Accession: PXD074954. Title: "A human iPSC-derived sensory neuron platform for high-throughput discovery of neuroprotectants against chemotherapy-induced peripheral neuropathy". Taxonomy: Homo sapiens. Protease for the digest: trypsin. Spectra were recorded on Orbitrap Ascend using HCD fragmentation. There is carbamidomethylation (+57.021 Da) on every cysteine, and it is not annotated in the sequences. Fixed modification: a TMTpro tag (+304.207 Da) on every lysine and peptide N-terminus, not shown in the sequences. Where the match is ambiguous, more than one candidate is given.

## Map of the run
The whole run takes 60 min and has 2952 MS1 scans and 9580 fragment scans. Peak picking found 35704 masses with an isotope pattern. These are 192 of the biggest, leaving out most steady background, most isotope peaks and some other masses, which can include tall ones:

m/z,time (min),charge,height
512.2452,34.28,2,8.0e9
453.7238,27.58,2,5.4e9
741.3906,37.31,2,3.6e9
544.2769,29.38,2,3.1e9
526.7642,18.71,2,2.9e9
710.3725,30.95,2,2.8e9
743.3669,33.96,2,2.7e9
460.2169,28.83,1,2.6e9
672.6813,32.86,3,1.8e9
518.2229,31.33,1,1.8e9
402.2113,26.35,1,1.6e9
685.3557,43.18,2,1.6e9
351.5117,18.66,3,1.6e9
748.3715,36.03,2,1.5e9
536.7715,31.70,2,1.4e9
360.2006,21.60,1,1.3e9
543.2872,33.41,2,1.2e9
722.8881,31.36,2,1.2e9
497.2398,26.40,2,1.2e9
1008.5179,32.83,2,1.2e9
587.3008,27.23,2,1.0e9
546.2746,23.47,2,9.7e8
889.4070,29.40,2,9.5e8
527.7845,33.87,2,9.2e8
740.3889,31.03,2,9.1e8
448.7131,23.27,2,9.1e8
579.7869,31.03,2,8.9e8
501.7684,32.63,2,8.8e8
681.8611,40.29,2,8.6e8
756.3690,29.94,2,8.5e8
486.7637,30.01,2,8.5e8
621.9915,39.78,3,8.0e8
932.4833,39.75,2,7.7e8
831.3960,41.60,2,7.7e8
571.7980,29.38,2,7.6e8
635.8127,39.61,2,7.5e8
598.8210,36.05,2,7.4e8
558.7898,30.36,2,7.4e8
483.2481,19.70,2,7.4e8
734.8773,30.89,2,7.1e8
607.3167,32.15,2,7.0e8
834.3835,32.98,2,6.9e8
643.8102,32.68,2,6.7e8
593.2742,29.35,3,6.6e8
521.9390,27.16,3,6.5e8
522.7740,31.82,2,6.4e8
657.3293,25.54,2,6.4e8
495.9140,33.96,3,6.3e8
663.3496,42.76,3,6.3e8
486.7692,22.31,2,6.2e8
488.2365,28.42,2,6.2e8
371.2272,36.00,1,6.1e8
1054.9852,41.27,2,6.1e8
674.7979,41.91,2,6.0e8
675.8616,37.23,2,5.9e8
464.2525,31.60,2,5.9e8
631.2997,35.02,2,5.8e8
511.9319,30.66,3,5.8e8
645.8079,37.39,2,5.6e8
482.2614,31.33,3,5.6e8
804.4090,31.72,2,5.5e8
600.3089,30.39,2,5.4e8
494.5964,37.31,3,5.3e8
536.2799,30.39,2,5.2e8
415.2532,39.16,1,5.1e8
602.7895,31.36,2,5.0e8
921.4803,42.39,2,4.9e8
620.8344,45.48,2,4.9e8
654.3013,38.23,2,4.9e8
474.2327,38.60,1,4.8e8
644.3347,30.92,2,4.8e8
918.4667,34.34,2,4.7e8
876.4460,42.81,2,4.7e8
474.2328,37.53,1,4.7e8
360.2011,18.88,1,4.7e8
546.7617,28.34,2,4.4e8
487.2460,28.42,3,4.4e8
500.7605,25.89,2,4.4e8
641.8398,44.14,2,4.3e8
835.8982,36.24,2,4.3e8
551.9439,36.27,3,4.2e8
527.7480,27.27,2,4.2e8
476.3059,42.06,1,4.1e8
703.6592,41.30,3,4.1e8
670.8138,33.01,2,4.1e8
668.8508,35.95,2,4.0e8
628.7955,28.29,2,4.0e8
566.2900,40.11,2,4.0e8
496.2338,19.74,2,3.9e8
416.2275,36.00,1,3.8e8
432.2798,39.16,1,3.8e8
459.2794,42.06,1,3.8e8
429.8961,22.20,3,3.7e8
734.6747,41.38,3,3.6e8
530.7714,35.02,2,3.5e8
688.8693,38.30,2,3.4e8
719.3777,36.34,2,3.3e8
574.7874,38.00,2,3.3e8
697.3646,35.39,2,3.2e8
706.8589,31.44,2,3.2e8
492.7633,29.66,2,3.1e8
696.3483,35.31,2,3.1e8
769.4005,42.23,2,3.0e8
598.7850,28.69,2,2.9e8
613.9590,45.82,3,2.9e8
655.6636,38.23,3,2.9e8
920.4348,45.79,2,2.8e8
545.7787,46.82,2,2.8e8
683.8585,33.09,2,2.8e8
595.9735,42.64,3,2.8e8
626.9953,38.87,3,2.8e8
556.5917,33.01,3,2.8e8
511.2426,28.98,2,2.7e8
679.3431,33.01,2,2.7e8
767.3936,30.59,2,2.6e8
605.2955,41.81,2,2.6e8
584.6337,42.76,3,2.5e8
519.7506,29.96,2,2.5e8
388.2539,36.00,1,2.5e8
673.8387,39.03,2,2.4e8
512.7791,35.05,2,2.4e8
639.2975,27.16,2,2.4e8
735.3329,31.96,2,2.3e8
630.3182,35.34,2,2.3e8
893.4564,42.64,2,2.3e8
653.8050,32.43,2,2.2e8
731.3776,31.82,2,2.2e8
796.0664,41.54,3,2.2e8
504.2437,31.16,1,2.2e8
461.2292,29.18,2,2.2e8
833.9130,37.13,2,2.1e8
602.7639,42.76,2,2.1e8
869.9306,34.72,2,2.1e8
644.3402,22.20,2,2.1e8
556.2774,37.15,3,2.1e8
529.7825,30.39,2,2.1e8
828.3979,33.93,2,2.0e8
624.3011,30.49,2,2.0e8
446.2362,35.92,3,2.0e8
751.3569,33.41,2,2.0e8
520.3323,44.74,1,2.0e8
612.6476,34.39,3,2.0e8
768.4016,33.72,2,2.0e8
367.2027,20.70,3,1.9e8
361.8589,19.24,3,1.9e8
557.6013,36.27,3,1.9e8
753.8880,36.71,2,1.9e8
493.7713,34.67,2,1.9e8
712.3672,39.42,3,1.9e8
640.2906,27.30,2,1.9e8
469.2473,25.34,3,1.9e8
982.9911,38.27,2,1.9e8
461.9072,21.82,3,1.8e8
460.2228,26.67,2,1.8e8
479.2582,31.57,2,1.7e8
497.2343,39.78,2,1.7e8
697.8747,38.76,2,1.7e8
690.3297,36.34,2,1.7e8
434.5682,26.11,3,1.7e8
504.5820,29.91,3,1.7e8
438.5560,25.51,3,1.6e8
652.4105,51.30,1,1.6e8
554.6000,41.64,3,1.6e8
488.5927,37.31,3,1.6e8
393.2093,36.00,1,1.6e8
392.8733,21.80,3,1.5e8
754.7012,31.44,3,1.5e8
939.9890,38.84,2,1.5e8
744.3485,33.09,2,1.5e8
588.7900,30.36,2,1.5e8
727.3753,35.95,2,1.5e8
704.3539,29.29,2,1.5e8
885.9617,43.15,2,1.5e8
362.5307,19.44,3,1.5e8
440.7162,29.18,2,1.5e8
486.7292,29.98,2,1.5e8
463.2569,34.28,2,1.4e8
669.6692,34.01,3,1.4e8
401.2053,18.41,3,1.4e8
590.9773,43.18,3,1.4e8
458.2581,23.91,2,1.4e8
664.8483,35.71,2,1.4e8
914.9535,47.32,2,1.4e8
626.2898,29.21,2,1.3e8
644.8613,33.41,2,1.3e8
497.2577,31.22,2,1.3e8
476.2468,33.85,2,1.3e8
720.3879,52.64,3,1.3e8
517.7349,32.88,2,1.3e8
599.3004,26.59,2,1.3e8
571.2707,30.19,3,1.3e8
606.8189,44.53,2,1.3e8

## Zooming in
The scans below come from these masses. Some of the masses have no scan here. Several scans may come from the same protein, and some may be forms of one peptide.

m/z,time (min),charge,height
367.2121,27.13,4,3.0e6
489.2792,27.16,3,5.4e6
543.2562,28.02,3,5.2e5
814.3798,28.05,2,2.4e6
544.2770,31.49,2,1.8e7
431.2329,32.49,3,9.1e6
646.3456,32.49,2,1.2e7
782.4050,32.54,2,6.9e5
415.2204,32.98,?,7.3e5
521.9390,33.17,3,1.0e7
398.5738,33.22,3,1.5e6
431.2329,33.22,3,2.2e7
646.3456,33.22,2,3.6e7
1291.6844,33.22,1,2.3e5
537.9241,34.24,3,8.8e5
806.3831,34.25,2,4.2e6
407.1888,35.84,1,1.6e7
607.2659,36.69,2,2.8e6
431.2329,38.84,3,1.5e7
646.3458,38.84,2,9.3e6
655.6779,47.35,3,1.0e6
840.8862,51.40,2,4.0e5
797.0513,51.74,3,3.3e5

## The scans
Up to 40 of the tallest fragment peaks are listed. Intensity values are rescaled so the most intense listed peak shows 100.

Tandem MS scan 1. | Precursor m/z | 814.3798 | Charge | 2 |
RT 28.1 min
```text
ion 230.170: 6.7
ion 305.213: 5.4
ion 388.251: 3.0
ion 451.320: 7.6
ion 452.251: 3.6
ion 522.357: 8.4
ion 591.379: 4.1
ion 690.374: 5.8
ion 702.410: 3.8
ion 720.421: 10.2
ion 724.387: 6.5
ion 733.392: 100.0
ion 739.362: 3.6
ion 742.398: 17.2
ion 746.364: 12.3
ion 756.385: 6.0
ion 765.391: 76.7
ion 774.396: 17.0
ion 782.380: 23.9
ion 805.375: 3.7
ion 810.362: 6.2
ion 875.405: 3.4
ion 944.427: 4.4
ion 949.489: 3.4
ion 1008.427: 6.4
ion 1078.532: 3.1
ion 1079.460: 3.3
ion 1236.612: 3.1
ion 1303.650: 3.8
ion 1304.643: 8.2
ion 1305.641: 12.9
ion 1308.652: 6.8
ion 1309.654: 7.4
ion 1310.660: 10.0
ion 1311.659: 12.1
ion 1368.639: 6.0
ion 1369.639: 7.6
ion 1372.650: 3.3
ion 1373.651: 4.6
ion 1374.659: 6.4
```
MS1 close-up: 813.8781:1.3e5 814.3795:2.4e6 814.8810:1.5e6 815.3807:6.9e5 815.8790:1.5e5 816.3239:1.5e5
Interpreted peaks: y1 (451.320), y2 (522.357), b1 (452.251), b4 (810.362), y3-H3PO4 (591.379), y4-H3PO4 (720.421), y6-H3PO4 (949.489), y7-H3PO4 (1078.532), b4-CH4SO (746.364), b5-CH4SO (875.405), b6-H3PO4 (1008.427), b7-H3PO4 (1079.460), p-H3PO4 2+ (765.391), p-CH4SO 2+ (782.380), p-H2O 2+ (805.375), cleaved tag (305.213)
Proposed peptides:
1) M(+15.99)ENDES(+79.97)AK [firm, 99%]
Protein: Myelin expression factor 2 (MYEF2, Q9P2K5)

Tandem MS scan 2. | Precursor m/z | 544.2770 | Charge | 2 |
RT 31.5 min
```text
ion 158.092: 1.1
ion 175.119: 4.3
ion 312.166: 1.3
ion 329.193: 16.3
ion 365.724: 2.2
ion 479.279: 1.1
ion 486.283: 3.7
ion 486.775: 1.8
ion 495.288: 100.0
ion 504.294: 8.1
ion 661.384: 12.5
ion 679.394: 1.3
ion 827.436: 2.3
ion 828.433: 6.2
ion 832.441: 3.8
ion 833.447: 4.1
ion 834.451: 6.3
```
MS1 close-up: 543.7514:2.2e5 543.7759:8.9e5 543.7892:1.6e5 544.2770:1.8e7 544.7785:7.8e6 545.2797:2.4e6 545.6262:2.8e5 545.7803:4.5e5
Interpreted peaks: y1 (175.119), y3 (329.193), b2 (479.279), y1-NH3 (158.092), y3-NH3 (312.166), b4-H3PO4 (661.384), p-H3PO4 2+ (495.288)
Proposed peptides:
1) SSLS(+79.97)PGR [good, 95%]
Protein: Probable ATP-dependent RNA helicase DDX23 (DDX23, Q9BUQ8) (or a close relative)

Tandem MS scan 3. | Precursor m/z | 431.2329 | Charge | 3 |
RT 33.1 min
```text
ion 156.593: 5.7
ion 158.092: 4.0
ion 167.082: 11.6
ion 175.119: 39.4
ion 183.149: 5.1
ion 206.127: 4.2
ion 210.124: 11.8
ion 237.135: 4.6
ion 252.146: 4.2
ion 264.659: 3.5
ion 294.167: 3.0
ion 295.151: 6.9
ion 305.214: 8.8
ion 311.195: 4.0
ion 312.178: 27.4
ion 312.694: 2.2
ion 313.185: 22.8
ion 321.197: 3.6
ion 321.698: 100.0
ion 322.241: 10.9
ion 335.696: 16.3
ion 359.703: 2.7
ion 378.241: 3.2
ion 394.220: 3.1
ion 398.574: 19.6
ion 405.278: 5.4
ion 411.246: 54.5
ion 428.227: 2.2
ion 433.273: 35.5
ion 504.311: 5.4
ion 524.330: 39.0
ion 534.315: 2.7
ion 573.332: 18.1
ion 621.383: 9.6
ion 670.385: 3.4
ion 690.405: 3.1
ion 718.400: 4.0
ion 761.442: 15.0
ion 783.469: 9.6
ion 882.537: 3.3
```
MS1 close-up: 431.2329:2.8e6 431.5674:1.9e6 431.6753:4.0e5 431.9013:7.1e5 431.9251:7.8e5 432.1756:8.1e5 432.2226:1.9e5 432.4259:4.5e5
Interpreted peaks: y1 (175.119), y2 (312.178), y2 2+ (156.593), y3 (411.246), y3 2+ (206.127), y4 (524.330), y5 (621.383), y5 2+ (311.195), b1 (433.273), b2 (504.311), y1-NH3 (158.092), y2-H2O (294.167), y2-NH3 (295.151), y3-NH3 (394.220), y6-H3PO4 (690.405), y7-H3PO4 (761.442), b3-H3PO4 (573.332), b4-H3PO4 (670.385), b5-H3PO4 (783.469), b6-H3PO4 (882.537), a1 (405.278), p-H3PO4 3+ (398.574), int(VH) (237.135), cleaved tag (305.214)
Proposed peptides:
1) QAS(+79.97)PLVHR [firm, 99%]
Protein: Small conductance calcium-activated potassium channel protein 3 (KCNN3, Q9UGI6)

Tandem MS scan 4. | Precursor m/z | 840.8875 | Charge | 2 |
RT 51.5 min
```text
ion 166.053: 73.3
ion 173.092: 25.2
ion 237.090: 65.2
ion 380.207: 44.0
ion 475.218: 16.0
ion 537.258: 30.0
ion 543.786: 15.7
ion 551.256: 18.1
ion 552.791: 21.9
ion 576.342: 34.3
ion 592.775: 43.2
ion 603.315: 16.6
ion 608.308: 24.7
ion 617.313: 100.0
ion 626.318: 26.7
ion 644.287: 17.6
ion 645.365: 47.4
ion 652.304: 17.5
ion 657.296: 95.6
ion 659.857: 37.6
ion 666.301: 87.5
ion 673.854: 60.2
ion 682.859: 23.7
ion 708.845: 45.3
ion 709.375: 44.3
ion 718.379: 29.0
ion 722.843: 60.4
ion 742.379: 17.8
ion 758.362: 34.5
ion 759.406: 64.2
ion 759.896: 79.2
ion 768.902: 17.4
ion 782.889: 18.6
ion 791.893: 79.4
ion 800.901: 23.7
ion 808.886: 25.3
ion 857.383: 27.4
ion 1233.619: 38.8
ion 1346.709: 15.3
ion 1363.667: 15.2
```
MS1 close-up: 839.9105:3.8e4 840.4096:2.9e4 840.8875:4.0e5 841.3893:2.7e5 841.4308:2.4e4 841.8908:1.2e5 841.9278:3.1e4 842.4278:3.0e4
Interpreted peaks: y1 (166.053), y2 (237.090), b2 (576.342), b4 (857.383), b6 2+ (551.256), b8 2+ (666.301), b9 2+ (722.843), b10 2+ (758.362), y2-CH4SO (173.092), b3-H3PO4 (645.365), b4-H3PO4 (759.406), b7-H3PO4 2+ (552.791), b7-H2O 2+ (592.775), b8-H3PO4 (1233.619), b8-H3PO4 2+ (617.313), b8-H2O 2+ (657.296), b9-H3PO4 (1346.709), b9-H3PO4 2+ (673.854), b10-H3PO4 2+ (709.375), p-H3PO4 2+ (791.893), p-CH4SO 2+ (808.886), int(PFTE) (475.218)
Proposed peptides:
1) RDS(+79.97)NPFTEIAM(+15.99) [firm, 99%]
Protein: Small conductance calcium-activated potassium channel protein 3 (KCNN3, Q9UGI6)

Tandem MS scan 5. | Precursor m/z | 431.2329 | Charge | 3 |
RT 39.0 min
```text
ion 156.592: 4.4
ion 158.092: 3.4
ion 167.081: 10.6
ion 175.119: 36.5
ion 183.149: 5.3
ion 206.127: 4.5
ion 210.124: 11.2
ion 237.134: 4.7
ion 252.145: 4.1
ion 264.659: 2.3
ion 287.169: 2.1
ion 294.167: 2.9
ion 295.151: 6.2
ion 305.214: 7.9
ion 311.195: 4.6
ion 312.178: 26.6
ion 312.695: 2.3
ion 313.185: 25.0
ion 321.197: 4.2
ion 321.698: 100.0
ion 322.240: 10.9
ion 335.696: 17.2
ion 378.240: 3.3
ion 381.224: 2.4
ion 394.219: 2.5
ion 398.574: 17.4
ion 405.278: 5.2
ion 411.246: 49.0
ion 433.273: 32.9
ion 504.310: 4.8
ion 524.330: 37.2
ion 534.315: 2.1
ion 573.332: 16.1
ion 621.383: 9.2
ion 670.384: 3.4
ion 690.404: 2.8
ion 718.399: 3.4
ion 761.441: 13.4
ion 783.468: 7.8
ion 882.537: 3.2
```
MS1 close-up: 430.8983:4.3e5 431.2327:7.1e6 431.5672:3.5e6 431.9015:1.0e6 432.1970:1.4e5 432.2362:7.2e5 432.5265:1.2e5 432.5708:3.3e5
The same precursor as scan 3, but 6 min later. Recurring here: that scan's y1, y2, y2 2+, y3, y3 2+, y4, y5 and y5 2+.
Interpreted peaks: y1 (175.119), y2 (312.178), y2 2+ (156.592), y3 (411.246), y3 2+ (206.127), y4 (524.330), y5 (621.383), y5 2+ (311.195), b1 (433.273), b2 (504.310), y1-NH3 (158.092), y2-H2O (294.167), y2-NH3 (295.151), y3-NH3 (394.219), y6-H3PO4 (690.404), y7-H3PO4 (761.441), y7-H3PO4 2+ (381.224), b3-H3PO4 (573.332), b4-H3PO4 (670.384), b5-H3PO4 (783.468), b6-H3PO4 (882.537), a1 (405.278), p-H3PO4 3+ (398.574), int(VH) (237.134), cleaved tag (305.214)
Proposed peptides:
1) QAS(+79.97)PLVHR [firm, 99%]
Protein: Small conductance calcium-activated potassium channel protein 3 (KCNN3, Q9UGI6)

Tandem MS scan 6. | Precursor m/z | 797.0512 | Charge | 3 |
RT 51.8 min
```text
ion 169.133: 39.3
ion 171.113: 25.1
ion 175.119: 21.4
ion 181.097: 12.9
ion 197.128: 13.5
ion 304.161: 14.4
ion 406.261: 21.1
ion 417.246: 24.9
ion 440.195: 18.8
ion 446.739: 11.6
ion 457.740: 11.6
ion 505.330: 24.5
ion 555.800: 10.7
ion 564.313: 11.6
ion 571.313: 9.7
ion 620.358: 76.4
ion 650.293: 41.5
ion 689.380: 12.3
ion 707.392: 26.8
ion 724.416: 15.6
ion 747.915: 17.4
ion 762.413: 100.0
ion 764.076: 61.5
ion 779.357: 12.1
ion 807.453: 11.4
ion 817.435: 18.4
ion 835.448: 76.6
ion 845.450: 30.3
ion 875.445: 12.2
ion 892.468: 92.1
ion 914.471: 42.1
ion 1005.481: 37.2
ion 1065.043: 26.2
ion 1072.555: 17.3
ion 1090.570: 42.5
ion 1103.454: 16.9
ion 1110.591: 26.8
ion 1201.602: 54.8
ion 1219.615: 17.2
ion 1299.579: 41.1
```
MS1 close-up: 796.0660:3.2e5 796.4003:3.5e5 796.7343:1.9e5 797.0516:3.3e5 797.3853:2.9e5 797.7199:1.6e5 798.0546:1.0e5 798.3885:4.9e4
Interpreted peaks: y1 (175.119), y2 (304.161), y3 (417.246), y4 (564.313), y6 (762.413), y8 (1103.454), y10 (1299.579), y10 2+ (650.293), b1 (406.261), b2 (505.330), b3 (620.358), b4 (707.392), b5 (835.448), b6 (892.468), b8 (1090.570), y7-H3PO4 (845.450), y8-H3PO4 (1005.481), y10-H3PO4 (1201.602), b4-H2O (689.380), b5-H2O (817.435), b6-NH3 (875.445), b8-H2O (1072.555), a5 (807.453), int(PV-CO) (169.133), int(PV) (197.128)
Proposed peptides:
1) TVDSQGPTPVCT(+79.97)PTFLER [firm, 98%]
Protein: MKI67 FHA domain-interacting nucleolar phosphoprotein (NIFK, Q9BYG3)

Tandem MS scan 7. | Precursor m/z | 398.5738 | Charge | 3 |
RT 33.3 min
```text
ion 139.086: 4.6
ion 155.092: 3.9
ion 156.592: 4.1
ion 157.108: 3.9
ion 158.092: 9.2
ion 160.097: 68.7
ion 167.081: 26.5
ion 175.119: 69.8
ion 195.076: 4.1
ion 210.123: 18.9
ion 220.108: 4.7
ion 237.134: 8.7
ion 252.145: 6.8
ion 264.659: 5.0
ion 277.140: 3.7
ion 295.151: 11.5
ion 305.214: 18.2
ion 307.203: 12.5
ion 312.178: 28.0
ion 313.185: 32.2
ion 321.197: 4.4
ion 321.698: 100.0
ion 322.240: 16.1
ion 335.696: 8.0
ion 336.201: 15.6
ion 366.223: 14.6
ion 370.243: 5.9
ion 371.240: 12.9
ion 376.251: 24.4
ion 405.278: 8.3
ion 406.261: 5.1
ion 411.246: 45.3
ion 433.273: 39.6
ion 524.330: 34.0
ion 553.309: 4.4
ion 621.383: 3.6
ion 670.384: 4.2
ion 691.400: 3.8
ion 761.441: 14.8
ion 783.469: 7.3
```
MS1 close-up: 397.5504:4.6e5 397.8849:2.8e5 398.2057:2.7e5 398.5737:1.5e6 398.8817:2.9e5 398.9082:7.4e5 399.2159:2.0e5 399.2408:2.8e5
Against scan 3, this peptide measures about 97.98 Da lighter. The peaks in common include scan 3's b1, y1, y2, y2 2+, y3, y4 and y5.
Interpreted peaks: y1 (175.119), y2 (312.178), y2 2+ (156.592), y3 (411.246), y4 (524.330), y5 (621.383), y7 (761.441), b1 (433.273), b4 (670.384), b5 (783.469), y1-H2O (157.108), y1-NH3 (158.092), y2-NH3 (295.151), a1 (405.278), cleaved tag (305.214)
Proposed peptides:
1) QAS(-18.01)PLVHR [good, 85%]
Protein: Small conductance calcium-activated potassium channel protein 3 (KCNN3, Q9UGI6)

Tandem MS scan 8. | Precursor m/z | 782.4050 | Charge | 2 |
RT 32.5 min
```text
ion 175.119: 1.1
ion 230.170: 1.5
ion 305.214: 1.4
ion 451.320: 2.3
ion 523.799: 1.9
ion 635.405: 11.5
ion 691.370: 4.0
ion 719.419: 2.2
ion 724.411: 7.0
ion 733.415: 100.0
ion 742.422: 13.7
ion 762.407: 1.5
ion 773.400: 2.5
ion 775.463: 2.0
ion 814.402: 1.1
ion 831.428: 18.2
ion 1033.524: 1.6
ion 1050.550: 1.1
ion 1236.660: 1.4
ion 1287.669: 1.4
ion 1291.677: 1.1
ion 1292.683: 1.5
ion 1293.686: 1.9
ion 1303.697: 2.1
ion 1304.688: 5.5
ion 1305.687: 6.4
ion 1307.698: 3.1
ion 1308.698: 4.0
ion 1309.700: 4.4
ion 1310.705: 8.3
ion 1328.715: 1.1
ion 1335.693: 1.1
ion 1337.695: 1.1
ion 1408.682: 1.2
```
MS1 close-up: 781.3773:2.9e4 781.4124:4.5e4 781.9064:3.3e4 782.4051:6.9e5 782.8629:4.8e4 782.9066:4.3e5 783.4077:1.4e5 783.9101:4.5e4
Interpreted peaks: y1 (451.320), y3 (635.405), b3 (691.370), b4 (762.407), y5-H3PO4 (775.463), y7-H3PO4 2+ (523.799), b5-H3PO4 (831.428), p-H3PO4 2+ (733.415), p-H2O 2+ (773.400), cleaved tag (305.214)
Proposed peptides:
1) DRDAS(+79.97)PSK [firm, 99%]
Protein: Probable ATP-dependent RNA helicase DDX23 (DDX23, Q9BUQ8)

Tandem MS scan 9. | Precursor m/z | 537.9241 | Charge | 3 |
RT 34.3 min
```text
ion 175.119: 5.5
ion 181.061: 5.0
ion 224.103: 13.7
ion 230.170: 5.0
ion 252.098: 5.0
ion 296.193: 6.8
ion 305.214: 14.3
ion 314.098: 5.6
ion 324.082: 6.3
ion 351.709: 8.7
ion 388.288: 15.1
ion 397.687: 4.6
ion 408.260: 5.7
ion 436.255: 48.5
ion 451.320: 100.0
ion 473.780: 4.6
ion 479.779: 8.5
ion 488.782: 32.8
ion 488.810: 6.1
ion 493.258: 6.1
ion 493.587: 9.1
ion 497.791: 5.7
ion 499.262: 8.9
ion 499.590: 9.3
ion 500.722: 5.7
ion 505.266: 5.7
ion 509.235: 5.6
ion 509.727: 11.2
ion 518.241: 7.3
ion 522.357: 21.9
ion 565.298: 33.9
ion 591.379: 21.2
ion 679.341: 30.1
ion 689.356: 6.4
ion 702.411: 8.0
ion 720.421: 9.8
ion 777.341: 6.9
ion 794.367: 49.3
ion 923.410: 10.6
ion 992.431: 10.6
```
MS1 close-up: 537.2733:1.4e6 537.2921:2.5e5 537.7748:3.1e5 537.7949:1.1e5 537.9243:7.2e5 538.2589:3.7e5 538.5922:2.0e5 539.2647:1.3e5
Relative to scan 1, this peptide measures about 15.99 Da lighter. The peaks in common include scan 1's y1 and y2. Shifted by that mass: that scan's b1 to 436.255, b4 to 794.367.
Interpreted peaks: y1 (451.320), y2 (522.357), y3 (689.356), b1 (436.255), b2 (565.298), b3 (679.341), b4 (794.367), b5 (923.410), y3-H3PO4 (591.379), y3-H3PO4 2+ (296.193), y4-H3PO4 (720.421), b4-NH3 (777.341), b6-H3PO4 (992.431), a1 (408.260), p-H3PO4 3+ (505.266), cleaved tag (305.214)
Proposed peptides:
1) MENDES(+79.97)AK [firm, 99%]
Protein: Myelin expression factor 2 (MYEF2, Q9P2K5)

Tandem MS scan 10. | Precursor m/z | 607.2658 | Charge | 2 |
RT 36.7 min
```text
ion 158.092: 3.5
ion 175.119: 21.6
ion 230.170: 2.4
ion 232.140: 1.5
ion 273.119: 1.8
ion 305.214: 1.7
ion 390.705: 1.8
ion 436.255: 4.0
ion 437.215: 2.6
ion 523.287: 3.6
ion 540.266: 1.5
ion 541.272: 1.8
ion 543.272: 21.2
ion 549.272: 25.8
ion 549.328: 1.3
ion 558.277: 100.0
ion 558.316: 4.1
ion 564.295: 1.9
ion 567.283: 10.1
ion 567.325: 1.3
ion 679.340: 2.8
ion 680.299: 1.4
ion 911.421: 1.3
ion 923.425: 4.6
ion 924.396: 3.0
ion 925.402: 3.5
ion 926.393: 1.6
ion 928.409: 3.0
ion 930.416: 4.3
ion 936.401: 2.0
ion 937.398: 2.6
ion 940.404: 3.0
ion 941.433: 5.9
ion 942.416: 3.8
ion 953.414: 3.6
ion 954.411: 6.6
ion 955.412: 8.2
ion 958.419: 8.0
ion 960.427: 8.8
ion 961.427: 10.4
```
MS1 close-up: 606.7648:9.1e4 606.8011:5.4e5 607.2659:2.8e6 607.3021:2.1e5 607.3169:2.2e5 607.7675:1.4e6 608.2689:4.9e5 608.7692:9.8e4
Interpreted peaks: y1 (175.119), y3 (437.215), b1 (436.255), b2 (523.287), y1-NH3 (158.092), y2-NH3 (273.119), y6-H3PO4 (680.299), b4-H3PO4 (679.340), b6-H3PO4 (941.433), p-H3PO4 2+ (558.277), cleaved tag (305.214)
Proposed peptides:
1) MSSS(+79.97)FDR [tentative, 50%]
2) MSS(+79.97)SFDR [tentative, 45%]
These differ only in where the modification sits.
Protein: Myelin expression factor 2 (MYEF2, Q9P2K5)

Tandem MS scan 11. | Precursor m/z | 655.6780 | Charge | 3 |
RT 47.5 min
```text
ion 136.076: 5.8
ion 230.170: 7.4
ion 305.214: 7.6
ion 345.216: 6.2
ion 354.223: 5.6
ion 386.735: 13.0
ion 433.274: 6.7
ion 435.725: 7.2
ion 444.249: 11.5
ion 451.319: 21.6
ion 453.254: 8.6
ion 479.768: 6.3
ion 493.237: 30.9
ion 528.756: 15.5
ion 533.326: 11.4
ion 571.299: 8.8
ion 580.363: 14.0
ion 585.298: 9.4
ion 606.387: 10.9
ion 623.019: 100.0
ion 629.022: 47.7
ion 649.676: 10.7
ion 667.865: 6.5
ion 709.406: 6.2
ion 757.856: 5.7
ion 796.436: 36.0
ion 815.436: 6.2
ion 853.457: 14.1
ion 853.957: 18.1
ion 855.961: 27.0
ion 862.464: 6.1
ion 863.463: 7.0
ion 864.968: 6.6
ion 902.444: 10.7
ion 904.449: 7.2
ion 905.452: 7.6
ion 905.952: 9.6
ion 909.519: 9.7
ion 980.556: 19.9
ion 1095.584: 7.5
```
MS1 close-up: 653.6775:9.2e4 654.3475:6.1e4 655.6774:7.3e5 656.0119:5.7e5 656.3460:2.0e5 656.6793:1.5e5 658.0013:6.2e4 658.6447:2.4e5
Interpreted peaks: y1 (451.319), y2 (580.363), y3 (709.406), y4 (796.436), y5 (909.519), y6 (980.556), y7 (1095.584), b2 (533.326), b3 2+ (345.216), b4 2+ (435.725), b5 2+ (493.237), b6 2+ (528.756), b7 2+ (585.298), b10 2+ (757.856), y9-H3PO4 2+ (667.865), b4-H3PO4 2+ (386.735), b5-H3PO4 2+ (444.249), b6-H3PO4 2+ (479.768), p-H3PO4 3+ (623.019), p-H2O 3+ (649.676), cleaved tag (305.214)
Proposed peptides:
1) IDRT(+79.97)DAISEEK [firm, 99%]
Protein: Small COPII coat GTPase SAR1A (SAR1A, Q9NR31)

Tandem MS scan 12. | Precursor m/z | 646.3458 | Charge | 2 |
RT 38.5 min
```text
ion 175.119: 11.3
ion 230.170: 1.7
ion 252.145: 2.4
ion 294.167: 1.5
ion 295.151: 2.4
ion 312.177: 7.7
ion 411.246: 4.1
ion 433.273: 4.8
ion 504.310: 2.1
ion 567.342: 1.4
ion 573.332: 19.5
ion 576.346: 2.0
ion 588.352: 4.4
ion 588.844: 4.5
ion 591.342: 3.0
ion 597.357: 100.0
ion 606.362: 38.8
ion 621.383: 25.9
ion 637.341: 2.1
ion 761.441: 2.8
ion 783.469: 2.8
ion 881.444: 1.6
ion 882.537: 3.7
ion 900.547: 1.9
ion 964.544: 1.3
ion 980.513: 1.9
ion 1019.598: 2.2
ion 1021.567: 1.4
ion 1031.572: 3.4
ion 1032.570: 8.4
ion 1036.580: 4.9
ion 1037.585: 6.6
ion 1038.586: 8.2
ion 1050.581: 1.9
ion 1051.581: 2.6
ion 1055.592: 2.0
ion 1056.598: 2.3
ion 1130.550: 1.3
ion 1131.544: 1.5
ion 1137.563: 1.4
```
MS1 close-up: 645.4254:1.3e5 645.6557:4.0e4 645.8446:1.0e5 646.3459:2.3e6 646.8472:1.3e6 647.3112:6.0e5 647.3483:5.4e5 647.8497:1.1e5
Same neutral mass as scan 3, in a different charge state, but 5 min later. Shared peaks include scan 3's b1, b2, y1, y2, y3 and y5.
Interpreted peaks: y1 (175.119), y2 (312.177), y3 (411.246), y5 (621.383), b1 (433.273), b2 (504.310), b5 (881.444), b6 (980.513), y2-H2O (294.167), y2-NH3 (295.151), y7-H3PO4 (761.441), b3-H3PO4 (573.332), b5-H3PO4 (783.469), b6-H3PO4 (882.537), b7-H3PO4 (1019.598), p-H3PO4 2+ (597.357), p-H2O 2+ (637.341)
Proposed peptides:
1) QAS(+79.97)PLVHR [firm, 99%]
Protein: Small conductance calcium-activated potassium channel protein 3 (KCNN3, Q9UGI6)

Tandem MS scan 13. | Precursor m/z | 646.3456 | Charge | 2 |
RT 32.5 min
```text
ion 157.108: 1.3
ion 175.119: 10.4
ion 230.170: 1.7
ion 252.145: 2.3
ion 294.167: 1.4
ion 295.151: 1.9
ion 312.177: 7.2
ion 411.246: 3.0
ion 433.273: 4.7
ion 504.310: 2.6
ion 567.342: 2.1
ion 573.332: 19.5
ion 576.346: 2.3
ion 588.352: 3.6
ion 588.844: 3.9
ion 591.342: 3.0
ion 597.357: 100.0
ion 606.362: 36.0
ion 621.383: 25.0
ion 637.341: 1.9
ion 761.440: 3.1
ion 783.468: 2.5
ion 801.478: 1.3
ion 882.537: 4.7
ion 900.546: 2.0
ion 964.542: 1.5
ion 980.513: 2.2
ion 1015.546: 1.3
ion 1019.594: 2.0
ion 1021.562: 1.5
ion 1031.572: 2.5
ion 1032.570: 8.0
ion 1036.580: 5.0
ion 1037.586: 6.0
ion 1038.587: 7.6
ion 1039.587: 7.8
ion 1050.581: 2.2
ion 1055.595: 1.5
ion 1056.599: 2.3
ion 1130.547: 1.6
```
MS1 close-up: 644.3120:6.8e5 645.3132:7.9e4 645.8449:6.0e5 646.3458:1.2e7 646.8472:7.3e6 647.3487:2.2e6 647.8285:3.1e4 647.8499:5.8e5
The same neutral mass as scan 3, at another charge. Shared peaks include scan 3's b1, b2, y1, y2, y3 and y5.
Interpreted peaks: y1 (175.119), y2 (312.177), y3 (411.246), y5 (621.383), b1 (433.273), b2 (504.310), b6 (980.513), y1-H2O (157.108), y2-H2O (294.167), y2-NH3 (295.151), y7-H3PO4 (761.440), b3-H3PO4 (573.332), b5-H3PO4 (783.468), b6-H3PO4 (882.537), b7-H3PO4 (1019.594), p-H3PO4 2+ (597.357), p-H2O 2+ (637.341)
Proposed peptides:
1) QAS(+79.97)PLVHR [firm, 99%]
Protein: Small conductance calcium-activated potassium channel protein 3 (KCNN3, Q9UGI6)

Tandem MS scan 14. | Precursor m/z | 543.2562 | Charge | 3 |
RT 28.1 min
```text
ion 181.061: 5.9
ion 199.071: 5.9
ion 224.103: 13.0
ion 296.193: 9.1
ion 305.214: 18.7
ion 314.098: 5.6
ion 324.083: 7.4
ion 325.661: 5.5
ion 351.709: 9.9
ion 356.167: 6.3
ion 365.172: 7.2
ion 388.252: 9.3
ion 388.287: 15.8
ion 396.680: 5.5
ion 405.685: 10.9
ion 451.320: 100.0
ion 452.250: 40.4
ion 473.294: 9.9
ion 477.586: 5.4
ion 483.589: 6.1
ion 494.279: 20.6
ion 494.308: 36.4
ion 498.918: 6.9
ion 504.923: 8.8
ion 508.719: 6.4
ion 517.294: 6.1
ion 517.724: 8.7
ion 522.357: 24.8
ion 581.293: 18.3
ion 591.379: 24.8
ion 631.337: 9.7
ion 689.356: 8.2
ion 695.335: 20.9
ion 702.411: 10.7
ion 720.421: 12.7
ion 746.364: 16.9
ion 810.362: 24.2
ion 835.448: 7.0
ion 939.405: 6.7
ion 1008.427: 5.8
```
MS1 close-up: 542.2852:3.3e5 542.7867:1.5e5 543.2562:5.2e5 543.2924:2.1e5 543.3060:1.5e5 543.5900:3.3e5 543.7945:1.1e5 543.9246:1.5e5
Same neutral mass as scan 1, in a different charge state and at about the same time. Shared peaks include that scan's b1, b4, y1 and y2.
Interpreted peaks: y1 (451.320), y2 (522.357), y3 (689.356), b1 (452.250), b2 (581.293), b3 (695.335), b4 (810.362), b5 (939.405), y3-H3PO4 (591.379), y3-H3PO4 2+ (296.193), y4-H3PO4 (720.421), y5-H3PO4 (835.448), b2-CH4SO (517.294), b3-CH4SO (631.337), b4-CH4SO (746.364), b6-H3PO4 (1008.427), cleaved tag (305.214)
Proposed peptides:
1) M(+15.99)ENDES(+79.97)AK [firm, 99%]
Protein: Myelin expression factor 2 (MYEF2, Q9P2K5)

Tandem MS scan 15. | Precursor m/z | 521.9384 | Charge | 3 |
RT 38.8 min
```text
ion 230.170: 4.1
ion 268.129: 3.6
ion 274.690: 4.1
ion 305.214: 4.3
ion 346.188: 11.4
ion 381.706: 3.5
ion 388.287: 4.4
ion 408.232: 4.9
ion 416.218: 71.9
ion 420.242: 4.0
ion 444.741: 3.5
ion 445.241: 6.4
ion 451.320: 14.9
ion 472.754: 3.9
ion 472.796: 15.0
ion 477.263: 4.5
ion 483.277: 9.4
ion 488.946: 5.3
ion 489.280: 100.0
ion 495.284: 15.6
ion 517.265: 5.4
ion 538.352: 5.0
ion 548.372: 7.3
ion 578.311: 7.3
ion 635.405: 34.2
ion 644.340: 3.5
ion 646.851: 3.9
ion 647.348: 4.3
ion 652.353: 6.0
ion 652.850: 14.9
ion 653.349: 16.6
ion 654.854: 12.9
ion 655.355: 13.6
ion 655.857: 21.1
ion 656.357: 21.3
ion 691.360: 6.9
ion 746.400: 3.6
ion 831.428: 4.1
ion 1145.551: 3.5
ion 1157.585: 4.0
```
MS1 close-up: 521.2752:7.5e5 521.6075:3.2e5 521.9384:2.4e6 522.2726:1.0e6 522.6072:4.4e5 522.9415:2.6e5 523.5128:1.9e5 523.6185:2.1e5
Interpreted peaks: y1 (451.320), y2 (538.352), y3 (635.405), b1 (420.242), b3 2+ (346.188), b4 2+ (381.706), b5-H3PO4 (831.428), b5-H3PO4 2+ (416.218), p-H3PO4 3+ (489.280), cleaved tag (305.214)
Proposed peptides:
1) DRDAS(+79.97)PSK [firm, 99%]
Protein: Probable ATP-dependent RNA helicase DDX23 (DDX23, Q9BUQ8)

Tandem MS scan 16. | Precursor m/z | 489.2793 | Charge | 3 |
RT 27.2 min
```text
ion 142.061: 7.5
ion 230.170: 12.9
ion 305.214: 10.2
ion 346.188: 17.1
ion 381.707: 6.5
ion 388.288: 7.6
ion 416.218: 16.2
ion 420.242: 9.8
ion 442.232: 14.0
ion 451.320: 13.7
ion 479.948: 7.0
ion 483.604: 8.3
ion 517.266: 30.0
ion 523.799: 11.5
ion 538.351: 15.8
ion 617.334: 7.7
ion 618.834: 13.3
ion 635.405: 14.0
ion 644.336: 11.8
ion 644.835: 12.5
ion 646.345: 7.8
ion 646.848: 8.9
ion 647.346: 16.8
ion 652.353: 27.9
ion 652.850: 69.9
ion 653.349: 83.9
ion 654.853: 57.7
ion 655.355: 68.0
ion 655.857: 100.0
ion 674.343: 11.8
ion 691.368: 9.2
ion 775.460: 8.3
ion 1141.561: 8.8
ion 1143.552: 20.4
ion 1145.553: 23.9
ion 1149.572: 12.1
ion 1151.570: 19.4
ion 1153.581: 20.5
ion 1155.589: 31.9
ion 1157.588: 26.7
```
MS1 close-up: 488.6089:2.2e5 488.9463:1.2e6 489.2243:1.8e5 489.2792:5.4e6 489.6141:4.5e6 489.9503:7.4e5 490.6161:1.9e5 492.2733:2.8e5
Compared with scan 15, this peptide measures about 97.98 Da lighter. Shared peaks include that scan's b1, b3 2+, b4 2+, y1, y2 and y3.
Interpreted peaks: y1 (451.320), y2 (538.351), y3 (635.405), y5 (775.460), y7 2+ (523.799), b1 (420.242), b3 (691.368), b3 2+ (346.188), b4 2+ (381.707), b5 2+ (416.218), b3-NH3 (674.343), p-NH3 3+ (483.604), cleaved tag (305.214)
Proposed peptides:
1) DRDAS(-18.01)PSK [good, 90%]
Protein: Probable ATP-dependent RNA helicase DDX23 (DDX23, Q9BUQ8)

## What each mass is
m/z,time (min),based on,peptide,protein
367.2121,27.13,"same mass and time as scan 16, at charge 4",DRDAS(-18.01)PSK,DDX23
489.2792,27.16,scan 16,DRDAS(-18.01)PSK,DDX23
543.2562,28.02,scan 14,M(+15.99)ENDES(+79.97)AK,MYEF2
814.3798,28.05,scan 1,M(+15.99)ENDES(+79.97)AK,MYEF2
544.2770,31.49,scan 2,SSLS(+79.97)PGR,DDX23 (or a close relative)
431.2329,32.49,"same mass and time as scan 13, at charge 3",QAS(+79.97)PLVHR,KCNN3
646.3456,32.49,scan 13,QAS(+79.97)PLVHR,KCNN3
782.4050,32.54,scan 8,DRDAS(+79.97)PSK,DDX23
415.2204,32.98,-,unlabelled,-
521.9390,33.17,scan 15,DRDAS(+79.97)PSK,DDX23
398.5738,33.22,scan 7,QAS(-18.01)PLVHR,KCNN3
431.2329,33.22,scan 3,QAS(+79.97)PLVHR,KCNN3
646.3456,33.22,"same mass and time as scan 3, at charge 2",QAS(+79.97)PLVHR,KCNN3
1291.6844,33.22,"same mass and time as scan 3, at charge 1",QAS(+79.97)PLVHR,KCNN3
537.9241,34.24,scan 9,MENDES(+79.97)AK,MYEF2
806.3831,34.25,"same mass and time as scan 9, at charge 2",MENDES(+79.97)AK,MYEF2
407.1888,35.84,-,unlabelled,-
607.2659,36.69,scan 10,MSSS(+79.97)FDR (site uncertain),MYEF2
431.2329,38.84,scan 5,QAS(+79.97)PLVHR,KCNN3
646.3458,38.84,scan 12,QAS(+79.97)PLVHR,KCNN3
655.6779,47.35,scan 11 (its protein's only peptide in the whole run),IDRT(+79.97)DAISEEK,SAR1A (rests on one peptide)
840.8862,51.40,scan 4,RDS(+79.97)NPFTEIAM(+15.99),KCNN3
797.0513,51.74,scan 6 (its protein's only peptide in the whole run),TVDSQGPTPVCT(+79.97)PTFLER,NIFK (rests on one peptide)

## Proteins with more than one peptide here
- Scans 1, 9, 10 and 14: 2 peptides of Myelin expression factor 2 (MYEF2, Q9P2K5). These scans cover residues 54-61 and 480-486 of its 600 residues.
- Scans 2, 8, 15 and 16: 2 peptides of Probable ATP-dependent RNA helicase DDX23 (DDX23, Q9BUQ8). These scans cover residues 10-17 and 106-112 of its 820 residues. 1 of the peptides could also come from a close relative.
- Scans 3, 4, 5, 7, 12 and 13: 2 peptides of Small conductance calcium-activated potassium channel protein 3 (KCNN3, Q9UGI6). These scans cover residues 157-175 of its 731 residues.